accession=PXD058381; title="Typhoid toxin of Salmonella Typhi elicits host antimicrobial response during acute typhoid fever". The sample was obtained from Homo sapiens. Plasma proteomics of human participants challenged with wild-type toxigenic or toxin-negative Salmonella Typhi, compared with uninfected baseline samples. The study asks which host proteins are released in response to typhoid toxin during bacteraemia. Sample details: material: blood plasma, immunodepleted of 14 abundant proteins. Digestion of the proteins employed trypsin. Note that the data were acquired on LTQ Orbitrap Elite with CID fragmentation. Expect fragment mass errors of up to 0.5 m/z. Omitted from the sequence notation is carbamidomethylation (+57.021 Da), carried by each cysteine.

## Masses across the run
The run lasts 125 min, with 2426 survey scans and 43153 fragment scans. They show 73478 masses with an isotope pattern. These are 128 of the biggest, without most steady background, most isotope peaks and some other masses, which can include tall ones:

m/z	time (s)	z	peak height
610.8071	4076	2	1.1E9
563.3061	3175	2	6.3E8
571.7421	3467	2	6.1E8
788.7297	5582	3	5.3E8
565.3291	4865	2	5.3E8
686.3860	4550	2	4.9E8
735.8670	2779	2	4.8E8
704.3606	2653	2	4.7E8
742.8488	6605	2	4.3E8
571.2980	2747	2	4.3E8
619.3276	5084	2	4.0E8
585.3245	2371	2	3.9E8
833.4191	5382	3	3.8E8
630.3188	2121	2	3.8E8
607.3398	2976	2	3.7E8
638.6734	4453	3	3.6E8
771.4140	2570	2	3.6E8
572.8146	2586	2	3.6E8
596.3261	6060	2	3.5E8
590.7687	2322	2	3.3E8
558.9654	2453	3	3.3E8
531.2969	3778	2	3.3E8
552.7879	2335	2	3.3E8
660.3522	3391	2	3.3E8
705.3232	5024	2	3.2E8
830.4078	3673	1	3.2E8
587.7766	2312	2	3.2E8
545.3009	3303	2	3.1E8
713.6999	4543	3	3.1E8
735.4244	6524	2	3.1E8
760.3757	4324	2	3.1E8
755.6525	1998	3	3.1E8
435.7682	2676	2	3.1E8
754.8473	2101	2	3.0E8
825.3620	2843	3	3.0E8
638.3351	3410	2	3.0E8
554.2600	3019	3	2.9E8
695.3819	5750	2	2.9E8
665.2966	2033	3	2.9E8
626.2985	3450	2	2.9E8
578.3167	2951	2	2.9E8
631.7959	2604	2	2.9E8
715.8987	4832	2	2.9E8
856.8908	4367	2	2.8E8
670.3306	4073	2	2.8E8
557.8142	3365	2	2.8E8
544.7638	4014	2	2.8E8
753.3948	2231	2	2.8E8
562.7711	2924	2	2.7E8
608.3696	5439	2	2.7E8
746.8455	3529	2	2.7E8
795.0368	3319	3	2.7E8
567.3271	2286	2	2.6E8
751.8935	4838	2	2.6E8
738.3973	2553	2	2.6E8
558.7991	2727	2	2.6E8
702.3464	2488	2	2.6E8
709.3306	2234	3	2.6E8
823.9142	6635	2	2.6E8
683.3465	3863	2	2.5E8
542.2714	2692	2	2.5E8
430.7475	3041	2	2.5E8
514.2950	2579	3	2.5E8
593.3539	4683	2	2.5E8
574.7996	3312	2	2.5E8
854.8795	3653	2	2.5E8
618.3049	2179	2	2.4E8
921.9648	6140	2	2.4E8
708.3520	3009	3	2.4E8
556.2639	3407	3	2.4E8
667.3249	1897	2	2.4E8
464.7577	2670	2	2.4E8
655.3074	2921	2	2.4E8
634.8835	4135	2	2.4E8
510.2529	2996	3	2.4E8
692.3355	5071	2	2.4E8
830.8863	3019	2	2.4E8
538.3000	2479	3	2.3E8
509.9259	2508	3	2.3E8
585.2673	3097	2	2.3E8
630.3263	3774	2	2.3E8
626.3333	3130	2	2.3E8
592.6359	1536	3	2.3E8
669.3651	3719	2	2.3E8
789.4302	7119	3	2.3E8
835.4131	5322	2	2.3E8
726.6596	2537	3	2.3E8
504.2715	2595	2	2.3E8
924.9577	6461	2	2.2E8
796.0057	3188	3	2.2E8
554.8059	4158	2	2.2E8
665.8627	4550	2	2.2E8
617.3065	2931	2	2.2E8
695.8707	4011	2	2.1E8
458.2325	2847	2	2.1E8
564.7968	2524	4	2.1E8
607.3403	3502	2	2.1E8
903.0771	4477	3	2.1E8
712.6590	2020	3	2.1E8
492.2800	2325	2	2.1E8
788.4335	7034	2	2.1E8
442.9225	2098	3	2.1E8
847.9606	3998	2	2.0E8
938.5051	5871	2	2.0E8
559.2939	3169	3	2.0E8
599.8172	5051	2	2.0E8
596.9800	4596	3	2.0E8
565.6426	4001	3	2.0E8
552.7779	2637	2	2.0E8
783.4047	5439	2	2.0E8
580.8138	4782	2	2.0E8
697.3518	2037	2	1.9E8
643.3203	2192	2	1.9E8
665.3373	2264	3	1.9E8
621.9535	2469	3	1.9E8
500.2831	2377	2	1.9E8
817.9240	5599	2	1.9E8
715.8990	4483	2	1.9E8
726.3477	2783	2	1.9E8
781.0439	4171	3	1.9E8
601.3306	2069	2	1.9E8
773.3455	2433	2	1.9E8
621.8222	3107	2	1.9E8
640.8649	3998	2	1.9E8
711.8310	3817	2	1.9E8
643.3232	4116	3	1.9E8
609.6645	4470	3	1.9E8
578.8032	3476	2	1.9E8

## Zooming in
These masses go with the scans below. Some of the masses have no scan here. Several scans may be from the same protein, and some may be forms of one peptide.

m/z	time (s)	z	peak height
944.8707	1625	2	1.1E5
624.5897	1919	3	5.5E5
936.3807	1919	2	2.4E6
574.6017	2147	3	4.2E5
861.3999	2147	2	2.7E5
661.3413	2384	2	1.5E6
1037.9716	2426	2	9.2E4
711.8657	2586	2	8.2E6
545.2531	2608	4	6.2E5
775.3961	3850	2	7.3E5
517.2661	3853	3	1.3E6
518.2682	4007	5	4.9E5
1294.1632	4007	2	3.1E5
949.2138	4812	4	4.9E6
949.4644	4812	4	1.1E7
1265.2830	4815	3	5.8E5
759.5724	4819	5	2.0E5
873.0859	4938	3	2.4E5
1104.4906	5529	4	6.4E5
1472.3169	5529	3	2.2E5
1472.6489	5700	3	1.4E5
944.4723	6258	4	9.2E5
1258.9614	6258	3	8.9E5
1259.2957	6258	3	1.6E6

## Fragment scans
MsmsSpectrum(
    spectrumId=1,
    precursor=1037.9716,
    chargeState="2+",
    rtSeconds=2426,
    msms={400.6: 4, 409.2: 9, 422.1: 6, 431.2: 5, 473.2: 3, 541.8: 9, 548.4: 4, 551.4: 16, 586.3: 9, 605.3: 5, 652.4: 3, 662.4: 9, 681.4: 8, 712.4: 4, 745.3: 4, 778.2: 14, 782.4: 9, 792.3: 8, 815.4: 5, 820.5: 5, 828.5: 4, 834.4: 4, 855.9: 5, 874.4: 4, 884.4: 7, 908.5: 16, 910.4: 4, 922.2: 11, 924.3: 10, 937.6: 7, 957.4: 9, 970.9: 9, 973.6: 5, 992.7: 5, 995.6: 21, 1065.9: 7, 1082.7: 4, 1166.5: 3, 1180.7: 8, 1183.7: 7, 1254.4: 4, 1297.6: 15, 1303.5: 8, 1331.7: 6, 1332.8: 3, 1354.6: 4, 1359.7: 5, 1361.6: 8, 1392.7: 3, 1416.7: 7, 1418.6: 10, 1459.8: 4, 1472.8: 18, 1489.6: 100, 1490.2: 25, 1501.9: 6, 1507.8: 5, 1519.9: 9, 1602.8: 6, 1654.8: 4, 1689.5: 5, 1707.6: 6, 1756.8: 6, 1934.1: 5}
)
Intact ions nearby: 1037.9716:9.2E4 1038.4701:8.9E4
Sequences that fit:
#1 GKWTLPPECVENNENCK [fairly high, 90%]
Fragment assignments: 473.2 b4+ | 586.3 b5+ | 745.3 y12++ | 778.2 y6+ | 1166.5 y9+ | 1297.6 b11+ | 1392.7 y11+ | 1489.6 y12+ | 1507.8 b13-H2O+ | 1602.8 y13+ | 1654.8 b14+

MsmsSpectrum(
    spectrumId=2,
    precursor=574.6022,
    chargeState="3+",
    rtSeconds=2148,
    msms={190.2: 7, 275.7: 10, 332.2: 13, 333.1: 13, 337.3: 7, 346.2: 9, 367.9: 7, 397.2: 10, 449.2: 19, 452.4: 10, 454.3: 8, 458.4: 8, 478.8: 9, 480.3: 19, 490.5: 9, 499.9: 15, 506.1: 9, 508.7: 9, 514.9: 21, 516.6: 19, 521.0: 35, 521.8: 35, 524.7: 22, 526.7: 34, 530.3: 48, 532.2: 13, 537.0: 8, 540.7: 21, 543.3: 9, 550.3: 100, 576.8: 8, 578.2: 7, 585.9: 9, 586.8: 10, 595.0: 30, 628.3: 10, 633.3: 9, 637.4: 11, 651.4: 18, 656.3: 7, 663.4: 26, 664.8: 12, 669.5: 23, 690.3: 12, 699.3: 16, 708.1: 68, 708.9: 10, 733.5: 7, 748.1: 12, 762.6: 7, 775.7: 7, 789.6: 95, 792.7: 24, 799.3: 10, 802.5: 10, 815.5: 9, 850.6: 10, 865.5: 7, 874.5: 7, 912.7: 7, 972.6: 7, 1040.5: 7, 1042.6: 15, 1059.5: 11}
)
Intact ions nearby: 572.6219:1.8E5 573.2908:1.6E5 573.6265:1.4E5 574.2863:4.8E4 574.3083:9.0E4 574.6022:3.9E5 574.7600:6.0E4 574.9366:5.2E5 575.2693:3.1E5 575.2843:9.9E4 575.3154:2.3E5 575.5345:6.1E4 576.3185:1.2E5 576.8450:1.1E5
Sequences that fit:
#1 SGYLLHGSN(deam)EITCNR [fairly high, 95%]
Fragment assignments: 275.7 y4++ | 332.2 y5++ | 449.2 y3+ | 454.3 y7++ | 530.3 b10++ | 532.2 y4-H2O+ | 550.3 y4+ | 586.8 b11++ | 595.0 y10++ | 637.4 b12++ | 651.4 y11++ | 663.4 y5+ | 708.1 y12++ | 789.6 y13++ | 815.5 b8+ | 1059.5 b10+

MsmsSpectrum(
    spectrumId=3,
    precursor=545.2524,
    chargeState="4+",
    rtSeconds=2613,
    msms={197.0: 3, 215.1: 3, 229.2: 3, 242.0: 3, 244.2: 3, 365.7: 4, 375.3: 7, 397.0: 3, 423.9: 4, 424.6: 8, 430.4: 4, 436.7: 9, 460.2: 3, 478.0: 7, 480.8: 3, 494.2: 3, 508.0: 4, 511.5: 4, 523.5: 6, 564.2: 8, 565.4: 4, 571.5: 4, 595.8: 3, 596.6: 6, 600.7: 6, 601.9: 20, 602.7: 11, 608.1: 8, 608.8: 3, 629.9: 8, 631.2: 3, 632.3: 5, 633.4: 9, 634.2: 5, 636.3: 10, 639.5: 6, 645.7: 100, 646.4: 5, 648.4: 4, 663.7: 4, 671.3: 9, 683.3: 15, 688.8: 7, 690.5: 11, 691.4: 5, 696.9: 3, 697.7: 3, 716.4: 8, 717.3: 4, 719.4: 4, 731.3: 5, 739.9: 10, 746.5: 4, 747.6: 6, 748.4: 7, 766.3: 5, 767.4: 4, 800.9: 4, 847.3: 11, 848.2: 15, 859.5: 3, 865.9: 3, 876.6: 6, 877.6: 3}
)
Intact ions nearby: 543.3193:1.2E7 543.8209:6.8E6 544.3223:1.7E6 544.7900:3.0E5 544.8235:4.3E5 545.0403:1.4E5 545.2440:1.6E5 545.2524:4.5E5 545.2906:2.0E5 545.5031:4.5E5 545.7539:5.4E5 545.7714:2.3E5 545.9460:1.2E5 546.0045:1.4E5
Sequences that fit:
#1 NNQKCDSVEEETGINRER [fairly high, 95%]
Fragment assignments: 229.2 b2+ | 460.2 y3+ | 847.3 b7+ or y14++

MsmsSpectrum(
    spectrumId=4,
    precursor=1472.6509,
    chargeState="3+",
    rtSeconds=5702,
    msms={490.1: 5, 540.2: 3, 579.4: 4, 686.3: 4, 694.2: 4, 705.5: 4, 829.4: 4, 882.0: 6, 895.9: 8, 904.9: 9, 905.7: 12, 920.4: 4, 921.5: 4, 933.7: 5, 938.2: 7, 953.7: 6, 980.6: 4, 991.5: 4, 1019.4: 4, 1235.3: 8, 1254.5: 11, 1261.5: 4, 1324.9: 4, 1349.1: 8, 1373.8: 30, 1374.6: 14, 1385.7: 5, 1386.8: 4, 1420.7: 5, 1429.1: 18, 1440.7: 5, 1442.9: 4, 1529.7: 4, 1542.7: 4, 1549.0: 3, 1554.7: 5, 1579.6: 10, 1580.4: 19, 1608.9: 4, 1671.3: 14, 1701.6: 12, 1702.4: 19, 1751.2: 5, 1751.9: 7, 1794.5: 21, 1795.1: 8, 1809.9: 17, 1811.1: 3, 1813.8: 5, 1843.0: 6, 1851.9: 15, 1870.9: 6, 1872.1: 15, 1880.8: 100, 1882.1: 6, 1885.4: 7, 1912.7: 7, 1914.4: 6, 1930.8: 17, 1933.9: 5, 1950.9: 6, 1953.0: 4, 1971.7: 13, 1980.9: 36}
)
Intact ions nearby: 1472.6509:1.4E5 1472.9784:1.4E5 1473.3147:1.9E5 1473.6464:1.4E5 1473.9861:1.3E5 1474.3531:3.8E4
Sequences that fit:
#1 EEVVTVGNSVN(deam)EGLNQPTDDSCFDPYTVSHYAVGDEWER [very low, 35%]
#2 EEVVTVGNSVNEGLN(deam)QPTDDSCFDPYTVSHYAVGDEWER [very low, 20%]
#3 EEVVTVGN(deam)SVNEGLNQPTDDSCFDPYTVSHYAVGDEWER [very low, 15%]
#4 EEVVTVGNSVNEGLNQPTDDSCFDPYTVSHYAVGDEWER picked at isotope +1 [very low, 10%]
Fragment assignments under the best match: 1235.3 y32+++ | 1349.1 y11+ | 1373.8 y23++ | 1429.1 b14+ | 1549.0 y13+ | 1671.3 b16+ | 1751.2 b17-NH3+ | 1795.1 y31++ | 1851.9 y32++ | 1971.7 y35-H2O++

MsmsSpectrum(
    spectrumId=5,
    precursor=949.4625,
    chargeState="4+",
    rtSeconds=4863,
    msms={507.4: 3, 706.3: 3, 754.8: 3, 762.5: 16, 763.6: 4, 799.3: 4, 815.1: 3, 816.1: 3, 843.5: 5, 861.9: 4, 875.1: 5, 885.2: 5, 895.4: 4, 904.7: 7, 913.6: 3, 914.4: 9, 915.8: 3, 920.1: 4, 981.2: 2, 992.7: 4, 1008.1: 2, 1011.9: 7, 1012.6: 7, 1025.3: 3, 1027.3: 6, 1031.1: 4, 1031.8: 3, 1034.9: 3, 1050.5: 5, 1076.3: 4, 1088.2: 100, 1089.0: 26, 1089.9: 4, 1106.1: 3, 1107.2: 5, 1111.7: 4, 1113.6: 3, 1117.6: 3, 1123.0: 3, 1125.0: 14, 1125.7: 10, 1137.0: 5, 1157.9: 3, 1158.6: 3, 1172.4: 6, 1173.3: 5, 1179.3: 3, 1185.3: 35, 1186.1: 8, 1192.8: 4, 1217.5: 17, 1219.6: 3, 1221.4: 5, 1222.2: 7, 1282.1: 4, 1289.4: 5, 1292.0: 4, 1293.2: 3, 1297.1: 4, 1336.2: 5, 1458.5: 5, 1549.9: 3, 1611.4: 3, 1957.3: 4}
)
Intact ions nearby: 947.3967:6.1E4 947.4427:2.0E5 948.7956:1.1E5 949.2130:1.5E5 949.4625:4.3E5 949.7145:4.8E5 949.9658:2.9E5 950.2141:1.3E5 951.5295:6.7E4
Sequences that fit:
#1 AAVYQPQPHPQPPPYGHCVTDSGVVYSVGMQWLK picked at isotope +1 [medium, 80%]
Fragment assignments: 706.3 b13++ | 762.5 y6+ | 763.6 y6+ isotope | 843.5 y7-H2O+ | 1088.2 y29+++ | 1111.7 y9+ | 1113.6 b20++ | 1125.0 y30-NH3+++ or y30-H2O+++ | 1185.3 y31+++ | 1217.5 b11+ | 1289.4 y23++

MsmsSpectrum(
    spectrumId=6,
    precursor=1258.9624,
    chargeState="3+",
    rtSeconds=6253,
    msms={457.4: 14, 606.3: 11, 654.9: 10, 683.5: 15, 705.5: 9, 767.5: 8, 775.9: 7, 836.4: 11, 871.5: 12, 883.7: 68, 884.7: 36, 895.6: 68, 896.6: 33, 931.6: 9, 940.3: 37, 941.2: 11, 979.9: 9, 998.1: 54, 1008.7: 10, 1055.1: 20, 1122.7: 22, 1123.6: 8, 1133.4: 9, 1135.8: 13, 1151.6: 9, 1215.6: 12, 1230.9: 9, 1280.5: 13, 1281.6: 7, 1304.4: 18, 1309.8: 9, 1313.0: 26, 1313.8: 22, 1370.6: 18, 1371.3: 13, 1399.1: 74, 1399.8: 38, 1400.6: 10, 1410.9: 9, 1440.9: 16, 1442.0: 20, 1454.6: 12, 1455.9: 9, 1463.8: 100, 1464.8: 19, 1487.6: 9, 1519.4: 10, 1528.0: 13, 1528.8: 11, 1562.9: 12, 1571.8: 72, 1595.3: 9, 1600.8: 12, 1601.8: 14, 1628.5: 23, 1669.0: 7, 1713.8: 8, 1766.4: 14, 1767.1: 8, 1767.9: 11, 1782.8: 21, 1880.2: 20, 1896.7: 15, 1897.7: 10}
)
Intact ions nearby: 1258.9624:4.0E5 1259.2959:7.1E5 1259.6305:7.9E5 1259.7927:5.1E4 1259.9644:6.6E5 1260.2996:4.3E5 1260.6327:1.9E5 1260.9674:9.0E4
Sequences that fit:
#1 VEYELSEEGDEPQYLDLPSTATSVNIPDLLPGRK [fairly high, 90%]
Fragment assignments: 457.4 y4+ | 606.3 a5+ | 654.9 y12++ | 683.5 y6+ | 705.5 y13++ | 883.7 y17++ | 895.6 y8+ | 896.6 y8+ isotope | 940.3 y18++ | 1008.7 y9+ | 1122.7 y10+ | 1135.8 y21++ | 1151.6 b10+ | 1280.5 b11+ | 1281.6 b11+ isotope | 1313.0 y24++ | 1370.6 y25++ | 1399.1 y26++ | 1440.9 b26++ | 1487.6 b13-H2O+ | 1528.0 y28++ | 1669.0 y16+ | 1896.7 b16+ | 1897.7 b16+ isotope

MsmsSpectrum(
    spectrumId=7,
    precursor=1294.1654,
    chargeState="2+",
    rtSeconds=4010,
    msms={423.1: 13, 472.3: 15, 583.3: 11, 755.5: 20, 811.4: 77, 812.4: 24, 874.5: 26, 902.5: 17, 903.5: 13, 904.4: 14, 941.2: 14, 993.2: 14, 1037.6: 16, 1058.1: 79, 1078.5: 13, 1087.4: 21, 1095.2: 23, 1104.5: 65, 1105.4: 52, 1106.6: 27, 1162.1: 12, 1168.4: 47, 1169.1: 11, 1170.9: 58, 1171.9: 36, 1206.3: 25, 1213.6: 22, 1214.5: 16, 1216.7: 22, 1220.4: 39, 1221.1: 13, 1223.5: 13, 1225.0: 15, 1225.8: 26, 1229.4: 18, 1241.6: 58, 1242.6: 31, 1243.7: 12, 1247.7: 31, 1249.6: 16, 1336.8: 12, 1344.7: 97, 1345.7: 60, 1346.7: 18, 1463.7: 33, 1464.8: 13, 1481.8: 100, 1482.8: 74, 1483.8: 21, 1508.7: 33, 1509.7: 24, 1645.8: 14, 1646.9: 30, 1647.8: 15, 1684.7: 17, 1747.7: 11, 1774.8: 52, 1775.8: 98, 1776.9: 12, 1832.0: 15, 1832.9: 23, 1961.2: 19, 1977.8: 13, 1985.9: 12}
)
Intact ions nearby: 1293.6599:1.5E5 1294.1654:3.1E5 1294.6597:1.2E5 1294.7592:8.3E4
Sequences that fit:
#1 HLYVLEFSDHPGIHEPLEPEVK picked at isotope +2 [high, 99%]
Fragment assignments: 472.3 y4+ | 583.3 y5-H2O+ | 755.5 b6+ | 811.4 y7+ | 812.4 y7+ isotope | 874.5 a7+ | 902.5 b7+ | 993.2 b17++ | 1104.5 b9+ | 1105.4 b9+ isotope | 1168.4 y20++ | 1213.6 a10+ | 1220.4 b21++ | 1223.5 b10-H2O+ | 1241.6 b10+ | 1242.6 b10+ isotope | 1247.7 y11+ | 1344.7 y12+ | 1345.7 y12+ isotope | 1481.8 y13+ | 1482.8 y13+ isotope | 1508.7 b13+ | 1509.7 b13+ isotope | 1645.8 b14+ | 1774.8 b15+

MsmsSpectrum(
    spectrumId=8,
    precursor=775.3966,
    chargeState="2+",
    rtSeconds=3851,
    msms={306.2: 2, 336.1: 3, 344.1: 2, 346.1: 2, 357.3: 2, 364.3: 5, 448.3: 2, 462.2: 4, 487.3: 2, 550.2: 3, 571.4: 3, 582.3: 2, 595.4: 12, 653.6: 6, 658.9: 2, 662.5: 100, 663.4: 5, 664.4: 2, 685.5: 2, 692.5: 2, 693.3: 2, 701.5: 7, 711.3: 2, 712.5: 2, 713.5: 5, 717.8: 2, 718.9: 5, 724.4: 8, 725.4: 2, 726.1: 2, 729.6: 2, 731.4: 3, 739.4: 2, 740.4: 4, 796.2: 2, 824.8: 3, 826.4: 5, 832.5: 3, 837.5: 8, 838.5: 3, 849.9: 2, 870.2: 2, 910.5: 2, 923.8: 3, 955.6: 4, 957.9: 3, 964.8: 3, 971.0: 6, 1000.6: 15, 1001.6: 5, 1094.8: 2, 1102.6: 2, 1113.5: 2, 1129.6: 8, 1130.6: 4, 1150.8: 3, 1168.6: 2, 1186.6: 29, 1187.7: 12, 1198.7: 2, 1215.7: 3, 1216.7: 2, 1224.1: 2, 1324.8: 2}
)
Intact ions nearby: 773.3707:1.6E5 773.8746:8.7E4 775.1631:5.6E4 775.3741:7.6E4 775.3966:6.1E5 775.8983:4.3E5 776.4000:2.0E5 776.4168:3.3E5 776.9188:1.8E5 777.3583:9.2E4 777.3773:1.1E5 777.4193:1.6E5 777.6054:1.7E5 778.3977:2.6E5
Sequences that fit:
#1 ILHGEYIEFICR [high, 99%]
Fragment assignments: 364.3 b3+ | 448.3 y3+ | 595.4 y4+ | 662.5 y10++ | 685.5 a6+ | 713.5 b6+ | 724.4 y5+ | 725.4 y5+ isotope | 826.4 b7+ | 837.5 y6+ | 838.5 y6+ isotope | 955.6 b8+ | 1000.6 y7+ | 1001.6 y7+ isotope | 1102.6 b9+ | 1129.6 y8+ | 1130.6 y8+ isotope | 1168.6 y9-H2O+ | 1186.6 y9+ | 1187.7 y9+ isotope | 1215.7 b10+ | 1216.7 b10+ isotope

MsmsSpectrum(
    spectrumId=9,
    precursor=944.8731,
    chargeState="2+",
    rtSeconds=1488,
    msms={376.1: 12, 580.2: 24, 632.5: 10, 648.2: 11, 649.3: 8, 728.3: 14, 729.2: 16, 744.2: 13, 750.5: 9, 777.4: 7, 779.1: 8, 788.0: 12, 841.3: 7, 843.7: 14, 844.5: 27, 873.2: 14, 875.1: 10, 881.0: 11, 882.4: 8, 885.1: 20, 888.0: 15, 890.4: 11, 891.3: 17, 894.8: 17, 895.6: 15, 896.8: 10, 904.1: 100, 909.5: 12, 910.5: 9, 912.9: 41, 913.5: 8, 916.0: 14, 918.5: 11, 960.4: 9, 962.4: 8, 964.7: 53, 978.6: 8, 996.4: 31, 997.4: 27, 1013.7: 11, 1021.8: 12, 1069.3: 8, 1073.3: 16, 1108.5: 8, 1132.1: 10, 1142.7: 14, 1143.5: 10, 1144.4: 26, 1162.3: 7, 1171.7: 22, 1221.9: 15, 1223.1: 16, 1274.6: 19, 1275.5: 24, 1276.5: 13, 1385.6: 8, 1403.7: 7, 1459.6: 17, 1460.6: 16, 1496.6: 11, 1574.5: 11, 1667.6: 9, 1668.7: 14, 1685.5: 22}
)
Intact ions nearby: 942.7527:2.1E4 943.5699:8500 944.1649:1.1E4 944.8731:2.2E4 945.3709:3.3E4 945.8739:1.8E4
Sequences that fit:
#1 QGENGQMM(ox)SCTCLGN(deam)GK [high, 99%]
Fragment assignments: 376.1 y4+ | 649.3 y6+ | 728.3 b7-NH3+ | 750.5 y7+ | 779.1 y14-H2O++ | 788.0 y14++ | 881.0 y16++ | 962.4 b9-NH3+ | 997.4 y9+ | 1144.4 y10+ | 1275.5 y11+ | 1276.5 y11+ isotope | 1385.6 y12-H2O+ | 1403.7 y12+ | 1460.6 y13+ | 1496.6 b13-NH3+ | 1574.5 y14+ | 1667.6 b15-H2O+ | 1668.7 b15-NH3+ | 1685.5 b15+

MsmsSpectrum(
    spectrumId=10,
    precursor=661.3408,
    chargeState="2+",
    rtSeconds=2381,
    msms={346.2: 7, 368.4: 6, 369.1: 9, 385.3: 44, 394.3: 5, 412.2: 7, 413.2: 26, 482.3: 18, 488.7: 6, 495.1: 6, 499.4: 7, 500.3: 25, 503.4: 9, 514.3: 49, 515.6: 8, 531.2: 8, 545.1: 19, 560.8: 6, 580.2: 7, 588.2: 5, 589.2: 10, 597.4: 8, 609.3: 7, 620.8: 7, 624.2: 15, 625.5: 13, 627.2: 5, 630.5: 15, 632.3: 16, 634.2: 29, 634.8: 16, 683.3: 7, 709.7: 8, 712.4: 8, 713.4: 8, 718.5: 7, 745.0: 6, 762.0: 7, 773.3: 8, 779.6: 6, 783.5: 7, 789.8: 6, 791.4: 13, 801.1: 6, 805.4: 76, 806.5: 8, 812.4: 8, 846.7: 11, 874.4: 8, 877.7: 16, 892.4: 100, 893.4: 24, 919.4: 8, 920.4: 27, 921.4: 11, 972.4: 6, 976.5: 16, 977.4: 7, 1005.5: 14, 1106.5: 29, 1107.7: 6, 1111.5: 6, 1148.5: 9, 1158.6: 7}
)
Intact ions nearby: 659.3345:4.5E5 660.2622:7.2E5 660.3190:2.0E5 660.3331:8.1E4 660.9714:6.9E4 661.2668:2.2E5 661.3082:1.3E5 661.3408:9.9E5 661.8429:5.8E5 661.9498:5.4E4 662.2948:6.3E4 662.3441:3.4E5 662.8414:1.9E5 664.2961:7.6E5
Sequences that fit:
#1 QSTLSYQEPLR [high, 99%]
Fragment assignments: 385.3 y3+ | 412.2 b4-H2O+ | 413.2 b4-NH3+ | 499.4 b5-H2O+ | 500.3 b5-NH3+ | 503.4 y8++ | 514.3 y4+ | 597.4 y10++ | 791.4 b7-NH3+ | 805.4 y6+ | 806.5 y6+ isotope | 892.4 y7+ | 893.4 y7+ isotope | 919.4 b8-H2O+ | 920.4 b8-NH3+ | 921.4 b8-NH3+ isotope | 1005.5 y8+ | 1106.5 y9+

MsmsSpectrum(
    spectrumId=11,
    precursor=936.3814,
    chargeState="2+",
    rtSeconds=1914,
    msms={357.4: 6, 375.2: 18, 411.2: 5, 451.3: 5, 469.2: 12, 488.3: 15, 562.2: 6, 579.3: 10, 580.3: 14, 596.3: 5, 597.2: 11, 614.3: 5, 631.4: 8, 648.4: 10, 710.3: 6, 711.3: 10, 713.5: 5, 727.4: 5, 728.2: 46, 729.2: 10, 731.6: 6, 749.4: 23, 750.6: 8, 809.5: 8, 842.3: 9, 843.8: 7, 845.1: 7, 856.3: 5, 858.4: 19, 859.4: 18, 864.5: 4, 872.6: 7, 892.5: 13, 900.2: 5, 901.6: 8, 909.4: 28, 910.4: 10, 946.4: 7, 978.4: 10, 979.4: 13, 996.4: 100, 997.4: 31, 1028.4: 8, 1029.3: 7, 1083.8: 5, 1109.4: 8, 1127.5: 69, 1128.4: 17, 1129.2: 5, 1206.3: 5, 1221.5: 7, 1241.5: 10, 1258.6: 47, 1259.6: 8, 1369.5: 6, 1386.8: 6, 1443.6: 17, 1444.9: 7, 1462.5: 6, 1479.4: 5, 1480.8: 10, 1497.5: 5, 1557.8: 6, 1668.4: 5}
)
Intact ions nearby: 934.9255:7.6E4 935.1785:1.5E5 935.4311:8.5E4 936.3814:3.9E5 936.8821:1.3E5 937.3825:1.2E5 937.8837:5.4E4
Compared with scan 9, this peptide measures about 16.98 Da lighter. Shifted by that mass, divided by the ion's charge: that scan's y10+ to 1127.5, y11+ to 1258.6, y13+ to 1443.6, y14+ to 1557.8, y16++ to 872.6.
Sequences that fit:
#1 QGENGQMMSCTCLGNGK [high, 99%]
Fragment assignments: 357.4 y4-H2O+ | 375.2 y4+ | 411.2 b4-H2O+ | 469.2 b5-NH3+ | 488.3 y5+ | 596.3 b6-H2O+ | 597.2 b6-NH3+ | 614.3 b6+ | 648.4 y6+ | 727.4 b7-H2O+ | 728.2 b7-NH3+ | 729.2 b7-NH3+ isotope | 749.4 y7+ | 843.8 y15++ | 858.4 b8-H2O+ | 872.6 y16++ | 892.5 y8-NH3+ | 909.4 y8+ | 910.4 y8+ isotope | 946.4 b9-NH3+ | 978.4 y9-H2O+ | 979.4 y9-NH3+ | 996.4 y9+ | 997.4 y9+ isotope | 1109.4 y10-H2O+ | 1127.5 y10+ | 1128.4 y10+ isotope | 1241.5 y11-NH3+ | 1258.6 y11+ | 1259.6 y11+ isotope | 1369.5 y12-NH3+ | 1443.6 y13+ | 1479.4 b13-H2O+ | 1497.5 b13+ | 1557.8 y14+

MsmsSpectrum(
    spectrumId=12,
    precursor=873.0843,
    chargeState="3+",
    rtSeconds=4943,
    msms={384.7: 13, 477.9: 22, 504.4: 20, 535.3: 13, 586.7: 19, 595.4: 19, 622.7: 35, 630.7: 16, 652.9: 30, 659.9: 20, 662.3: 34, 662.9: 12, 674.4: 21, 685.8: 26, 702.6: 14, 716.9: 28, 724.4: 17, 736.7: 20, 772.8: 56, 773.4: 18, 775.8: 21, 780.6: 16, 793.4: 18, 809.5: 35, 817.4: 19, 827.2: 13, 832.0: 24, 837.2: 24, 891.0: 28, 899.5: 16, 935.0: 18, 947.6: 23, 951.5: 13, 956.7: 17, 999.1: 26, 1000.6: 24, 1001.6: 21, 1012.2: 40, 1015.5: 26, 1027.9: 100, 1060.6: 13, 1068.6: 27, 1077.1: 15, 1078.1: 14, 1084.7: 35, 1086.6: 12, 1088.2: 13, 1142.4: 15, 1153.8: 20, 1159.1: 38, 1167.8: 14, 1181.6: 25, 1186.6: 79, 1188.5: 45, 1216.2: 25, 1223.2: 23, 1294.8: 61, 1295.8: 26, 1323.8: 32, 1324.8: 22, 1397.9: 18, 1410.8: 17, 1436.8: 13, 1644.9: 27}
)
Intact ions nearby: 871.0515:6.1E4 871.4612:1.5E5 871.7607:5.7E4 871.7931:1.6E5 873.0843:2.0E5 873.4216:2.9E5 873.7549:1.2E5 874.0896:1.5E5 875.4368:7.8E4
Relative to scan 8, the neutral mass is about 1067.45 Da heavier. Shared peaks include scan 8's y4+, y5+, y7+, y9+ and y10++.
Sequences that fit:
#1 WDFDNRPHILHGEYIEFICR [high, 99%]
Fragment assignments: 595.4 y4+ | 662.3 y10++ | 685.8 y16+++ | 724.4 y5+ | 772.8 y18+++ | 775.8 y12++ | 809.5 b13++ | 817.4 b6-NH3+ | 891.0 b14++ | 947.6 b15++ | 1000.6 y7+ | 1012.2 b16++ | 1027.9 y16++ | 1068.6 b8+ | 1142.4 b18++ | 1181.6 b9+ | 1186.6 y9+ | 1216.2 y19++ | 1294.8 b10+ | 1295.8 b10+ isotope | 1323.8 y10+ | 1324.8 y10+ isotope | 1436.8 y11+

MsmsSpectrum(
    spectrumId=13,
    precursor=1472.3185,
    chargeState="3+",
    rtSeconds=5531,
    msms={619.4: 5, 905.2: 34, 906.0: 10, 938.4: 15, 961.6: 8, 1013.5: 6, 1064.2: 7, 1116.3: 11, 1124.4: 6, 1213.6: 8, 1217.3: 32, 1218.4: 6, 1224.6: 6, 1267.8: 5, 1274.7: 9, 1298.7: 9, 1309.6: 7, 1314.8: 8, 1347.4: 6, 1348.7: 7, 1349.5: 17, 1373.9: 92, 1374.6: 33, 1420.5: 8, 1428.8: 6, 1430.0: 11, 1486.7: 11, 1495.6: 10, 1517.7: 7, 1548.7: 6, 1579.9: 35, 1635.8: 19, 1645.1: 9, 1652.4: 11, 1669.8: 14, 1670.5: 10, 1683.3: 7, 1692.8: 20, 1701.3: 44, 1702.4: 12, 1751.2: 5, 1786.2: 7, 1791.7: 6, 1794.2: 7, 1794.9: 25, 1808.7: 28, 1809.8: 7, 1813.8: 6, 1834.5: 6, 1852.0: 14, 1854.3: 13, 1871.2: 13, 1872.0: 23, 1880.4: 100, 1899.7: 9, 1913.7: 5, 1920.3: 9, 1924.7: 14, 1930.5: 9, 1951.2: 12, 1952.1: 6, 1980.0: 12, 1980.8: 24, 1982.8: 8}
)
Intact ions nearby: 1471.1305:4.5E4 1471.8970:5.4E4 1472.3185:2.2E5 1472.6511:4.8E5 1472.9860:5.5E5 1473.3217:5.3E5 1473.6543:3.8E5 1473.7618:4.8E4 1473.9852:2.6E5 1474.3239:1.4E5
Sequences that fit:
#1 EEVVTVGNSVNEGLNQPTDDSCFDPYTVSHYAVGDEWER [fairly high, 90%]
Fragment assignments: 619.4 y4+ | 905.2 y15++ | 961.6 y8+ | 1116.3 y18++ | 1124.4 y9+ | 1217.3 y20++ | 1274.7 y21++ | 1348.7 y11+ | 1373.9 y23++ | 1428.8 y24-H2O++ | 1548.7 y13+ | 1579.9 y27++ | 1669.8 b16+ | 1701.3 y29++ | 1751.2 y30++ | 1791.7 y15-NH3+ | 1794.2 y31++ | 1808.7 y15+ | 1809.8 y15+ isotope | 1920.3 y34-H2O++ | 1980.0 y35++ | 1982.8 b19+

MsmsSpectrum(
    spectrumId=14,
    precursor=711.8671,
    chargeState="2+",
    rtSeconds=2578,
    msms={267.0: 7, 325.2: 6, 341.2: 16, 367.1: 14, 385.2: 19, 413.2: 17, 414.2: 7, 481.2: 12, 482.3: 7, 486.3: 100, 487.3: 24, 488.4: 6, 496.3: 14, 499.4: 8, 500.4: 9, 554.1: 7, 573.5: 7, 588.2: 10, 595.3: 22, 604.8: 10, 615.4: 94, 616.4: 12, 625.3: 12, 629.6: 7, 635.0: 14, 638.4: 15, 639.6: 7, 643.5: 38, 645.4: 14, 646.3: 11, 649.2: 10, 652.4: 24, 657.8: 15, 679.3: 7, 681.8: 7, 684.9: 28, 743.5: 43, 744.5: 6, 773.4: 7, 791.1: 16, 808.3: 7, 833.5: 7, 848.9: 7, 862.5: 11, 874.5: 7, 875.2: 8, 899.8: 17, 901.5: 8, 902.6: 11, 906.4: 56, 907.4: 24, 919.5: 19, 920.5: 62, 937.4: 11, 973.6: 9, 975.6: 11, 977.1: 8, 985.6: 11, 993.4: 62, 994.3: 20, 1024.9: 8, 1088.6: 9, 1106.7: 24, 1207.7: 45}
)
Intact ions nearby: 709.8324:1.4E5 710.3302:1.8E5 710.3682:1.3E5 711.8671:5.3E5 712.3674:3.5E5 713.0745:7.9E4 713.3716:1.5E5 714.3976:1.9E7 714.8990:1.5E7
Against scan 10, the neutral mass is about 101.05 Da heavier. Shifted by that mass: scan 10's y3+ to 486.3 (y4+ here), y4+ to 615.4 (y5+ here), y6+ to 906.4 (y7+ here), y7+ to 993.4 (y8+ here), y8+ to 1106.7 (y9+ here).
Sequences that fit:
#1 QSTLSYQEPLRT [high, 99%]
Fragment assignments: 413.2 b4-NH3+ | 486.3 y4+ | 487.3 y4+ isotope | 499.4 b5-H2O+ | 500.4 b5-NH3+ | 554.1 y9++ | 615.4 y5+ | 616.4 y5+ isotope | 652.4 b11++ or a6+ | 743.5 y6+ | 744.5 y6+ isotope | 808.3 b7+ | 906.4 y7+ | 907.4 y7+ isotope | 919.5 b8-H2O+ | 920.5 b8-NH3+ | 937.4 b8+ | 975.6 y8-H2O+ | 993.4 y8+ | 994.3 y8+ isotope | 1088.6 y9-H2O+ | 1106.7 y9+ | 1207.7 y10+

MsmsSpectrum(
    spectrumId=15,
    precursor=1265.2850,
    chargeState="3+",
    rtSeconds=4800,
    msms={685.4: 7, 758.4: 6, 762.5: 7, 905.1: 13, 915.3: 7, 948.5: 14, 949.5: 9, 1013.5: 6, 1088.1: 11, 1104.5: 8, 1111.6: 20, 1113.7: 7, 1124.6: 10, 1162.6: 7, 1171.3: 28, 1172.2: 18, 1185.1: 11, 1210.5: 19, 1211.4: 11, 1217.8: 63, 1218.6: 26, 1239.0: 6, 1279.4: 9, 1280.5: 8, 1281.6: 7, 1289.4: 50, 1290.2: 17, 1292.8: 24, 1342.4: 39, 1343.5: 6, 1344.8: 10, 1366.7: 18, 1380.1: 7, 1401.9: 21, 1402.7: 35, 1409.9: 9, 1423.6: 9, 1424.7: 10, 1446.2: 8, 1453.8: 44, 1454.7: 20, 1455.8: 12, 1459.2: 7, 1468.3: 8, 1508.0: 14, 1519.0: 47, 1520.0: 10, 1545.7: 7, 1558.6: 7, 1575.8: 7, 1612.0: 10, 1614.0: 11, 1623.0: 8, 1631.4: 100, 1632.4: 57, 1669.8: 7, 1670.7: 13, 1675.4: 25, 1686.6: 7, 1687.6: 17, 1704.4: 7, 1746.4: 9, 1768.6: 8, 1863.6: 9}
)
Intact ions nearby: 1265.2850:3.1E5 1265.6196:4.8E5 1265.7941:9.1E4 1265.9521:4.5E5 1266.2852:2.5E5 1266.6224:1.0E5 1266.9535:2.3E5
Sequences that fit:
#1 AAVYQPQPHPQPPPYGHCVTDSGVVYSVGMQWLK [fairly high, 90%]
Fragment assignments: 758.4 b7+ | 762.5 y6+ | 948.5 y8+ | 949.5 y8+ isotope | 1013.5 b18++ | 1088.1 y29+++ | 1104.5 b20-H2O++ | 1111.6 y9+ | 1113.7 b20++ | 1171.3 b21++ | 1185.1 y31+++ | 1210.5 y10+ | 1211.4 y10+ isotope | 1217.8 b11+ or y32+++ | 1289.4 y23++ | 1292.8 b24++ | 1342.4 b25++ | 1366.7 y12+ | 1401.9 y25++ | 1423.6 b26++ | 1453.8 y13+ | 1454.7 y13+ isotope | 1519.0 y27++ | 1545.7 b29++ | 1631.4 y29++ | 1669.8 y15+

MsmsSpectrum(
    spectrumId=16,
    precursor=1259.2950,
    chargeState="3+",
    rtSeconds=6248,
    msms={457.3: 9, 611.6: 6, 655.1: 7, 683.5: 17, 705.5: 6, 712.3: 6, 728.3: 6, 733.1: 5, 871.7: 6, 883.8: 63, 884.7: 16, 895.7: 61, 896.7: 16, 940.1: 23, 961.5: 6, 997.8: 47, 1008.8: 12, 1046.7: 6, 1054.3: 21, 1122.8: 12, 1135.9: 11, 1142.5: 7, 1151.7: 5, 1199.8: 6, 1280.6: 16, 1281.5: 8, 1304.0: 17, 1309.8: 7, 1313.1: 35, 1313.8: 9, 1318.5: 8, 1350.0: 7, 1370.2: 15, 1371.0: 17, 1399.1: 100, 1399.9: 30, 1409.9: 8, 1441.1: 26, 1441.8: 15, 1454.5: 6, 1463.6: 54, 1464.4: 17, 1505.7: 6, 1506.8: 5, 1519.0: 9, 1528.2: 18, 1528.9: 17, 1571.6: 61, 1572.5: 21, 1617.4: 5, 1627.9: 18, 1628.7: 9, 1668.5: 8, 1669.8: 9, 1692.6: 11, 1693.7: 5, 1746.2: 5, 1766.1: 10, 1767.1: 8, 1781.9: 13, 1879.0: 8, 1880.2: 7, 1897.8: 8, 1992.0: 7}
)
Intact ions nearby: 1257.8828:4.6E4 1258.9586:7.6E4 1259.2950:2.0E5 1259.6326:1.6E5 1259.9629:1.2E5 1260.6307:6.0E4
Sequences that fit:
#1 VEYELSEEGDEPQYLDLPSTATSVNIPDLLPGRK picked at isotope +1 [fairly high, 85%]
Fragment assignments: 457.3 y4+ | 611.6 y11++ | 655.1 y12++ | 683.5 y6+ | 705.5 y13++ | 883.8 y17++ | 895.7 y8+ | 896.7 y8+ isotope | 940.1 y18++ | 961.5 b8-H2O+ | 997.8 y19++ | 1008.8 y9+ | 1054.3 y20++ or b18++ | 1122.8 y10+ | 1135.9 y21++ | 1151.7 b10+ | 1199.8 y22++ | 1280.6 b11+ | 1281.5 b11+ isotope | 1304.0 y24-H2O++ | 1313.1 y24++ | 1370.2 y25++ | 1399.1 y26++ | 1409.9 y13+ | 1441.1 b26++ | 1454.5 y27-H2O++ | 1463.6 y27++ | 1505.7 b13+ | 1506.8 b13+ isotope | 1519.0 y28-H2O++ | 1528.2 y28++ | 1571.6 y29++ | 1627.9 y30++ | 1668.5 b14+ | 1692.6 y31++ | 1766.1 y17+ | 1767.1 y17+ isotope | 1781.9 b15+ | 1879.0 y18+ | 1880.2 y18+ isotope | 1992.0 b17-H2O+

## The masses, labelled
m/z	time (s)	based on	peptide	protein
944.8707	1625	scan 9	QGENGQMM(ox)SCTCLGN(deam)GK	FN1
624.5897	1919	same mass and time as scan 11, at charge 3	QGENGQMMSCTCLGNGK	FN1
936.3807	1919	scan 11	QGENGQMMSCTCLGNGK	FN1
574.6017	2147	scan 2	SGYLLHGSN(deam)EITCNR	F13B
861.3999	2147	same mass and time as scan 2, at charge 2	SGYLLHGSN(deam)EITCNR	F13B
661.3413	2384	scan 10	QSTLSYQEPLR	F13B
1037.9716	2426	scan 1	GKWTLPPECVENNENCK	F13B
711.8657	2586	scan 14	QSTLSYQEPLRT	F13B
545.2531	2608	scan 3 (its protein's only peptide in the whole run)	NNQKCDSVEEETGINRER	HMGCR (rests on one peptide)
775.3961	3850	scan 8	ILHGEYIEFICR	F13B
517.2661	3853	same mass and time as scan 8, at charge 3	ILHGEYIEFICR	F13B
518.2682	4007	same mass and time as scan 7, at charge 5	HLYVLEFSDHPGIHEPLEPEVK picked at isotope +2	CPN1
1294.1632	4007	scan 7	HLYVLEFSDHPGIHEPLEPEVK picked at isotope +2	CPN1
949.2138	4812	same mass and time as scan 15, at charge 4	AAVYQPQPHPQPPPYGHCVTDSGVVYSVGMQWLK	FN1
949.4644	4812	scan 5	AAVYQPQPHPQPPPYGHCVTDSGVVYSVGMQWLK picked at isotope +1 (uncertain)	FN1, if the peptide is right
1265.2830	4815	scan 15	AAVYQPQPHPQPPPYGHCVTDSGVVYSVGMQWLK	FN1
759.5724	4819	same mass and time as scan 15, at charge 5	AAVYQPQPHPQPPPYGHCVTDSGVVYSVGMQWLK	FN1
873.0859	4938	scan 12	WDFDNRPHILHGEYIEFICR	F13B
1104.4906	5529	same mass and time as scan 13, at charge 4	EEVVTVGNSVNEGLNQPTDDSCFDPYTVSHYAVGDEWER	FN1
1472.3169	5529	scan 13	EEVVTVGNSVNEGLNQPTDDSCFDPYTVSHYAVGDEWER	FN1
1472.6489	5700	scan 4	EEVVTVGNSVN(deam)EGLNQPTDDSCFDPYTVSHYAVGDEWER (only a guess)	FN1, if the peptide is right
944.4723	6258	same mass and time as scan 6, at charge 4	VEYELSEEGDEPQYLDLPSTATSVNIPDLLPGRK	FN1
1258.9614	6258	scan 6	VEYELSEEGDEPQYLDLPSTATSVNIPDLLPGRK	FN1
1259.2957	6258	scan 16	VEYELSEEGDEPQYLDLPSTATSVNIPDLLPGRK picked at isotope +1	FN1

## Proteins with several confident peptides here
- Scans 1, 2, 8, 10, 12 and 14: 6 peptides of Coagulation factor XIII B chain (F13B, P05160). These scans cover residues 366-397, 598-617 and 650-661 of its 661 residues.
- Scans 6, 9, 11, 13, 15 and 16: 4 peptides of Fibronectin (FN1, P02751). These scans cover residues 291-324, 752-785, 2276-2314 and 2358-2374 of its 2477 residues. Scans 4 and 5 may belong here too.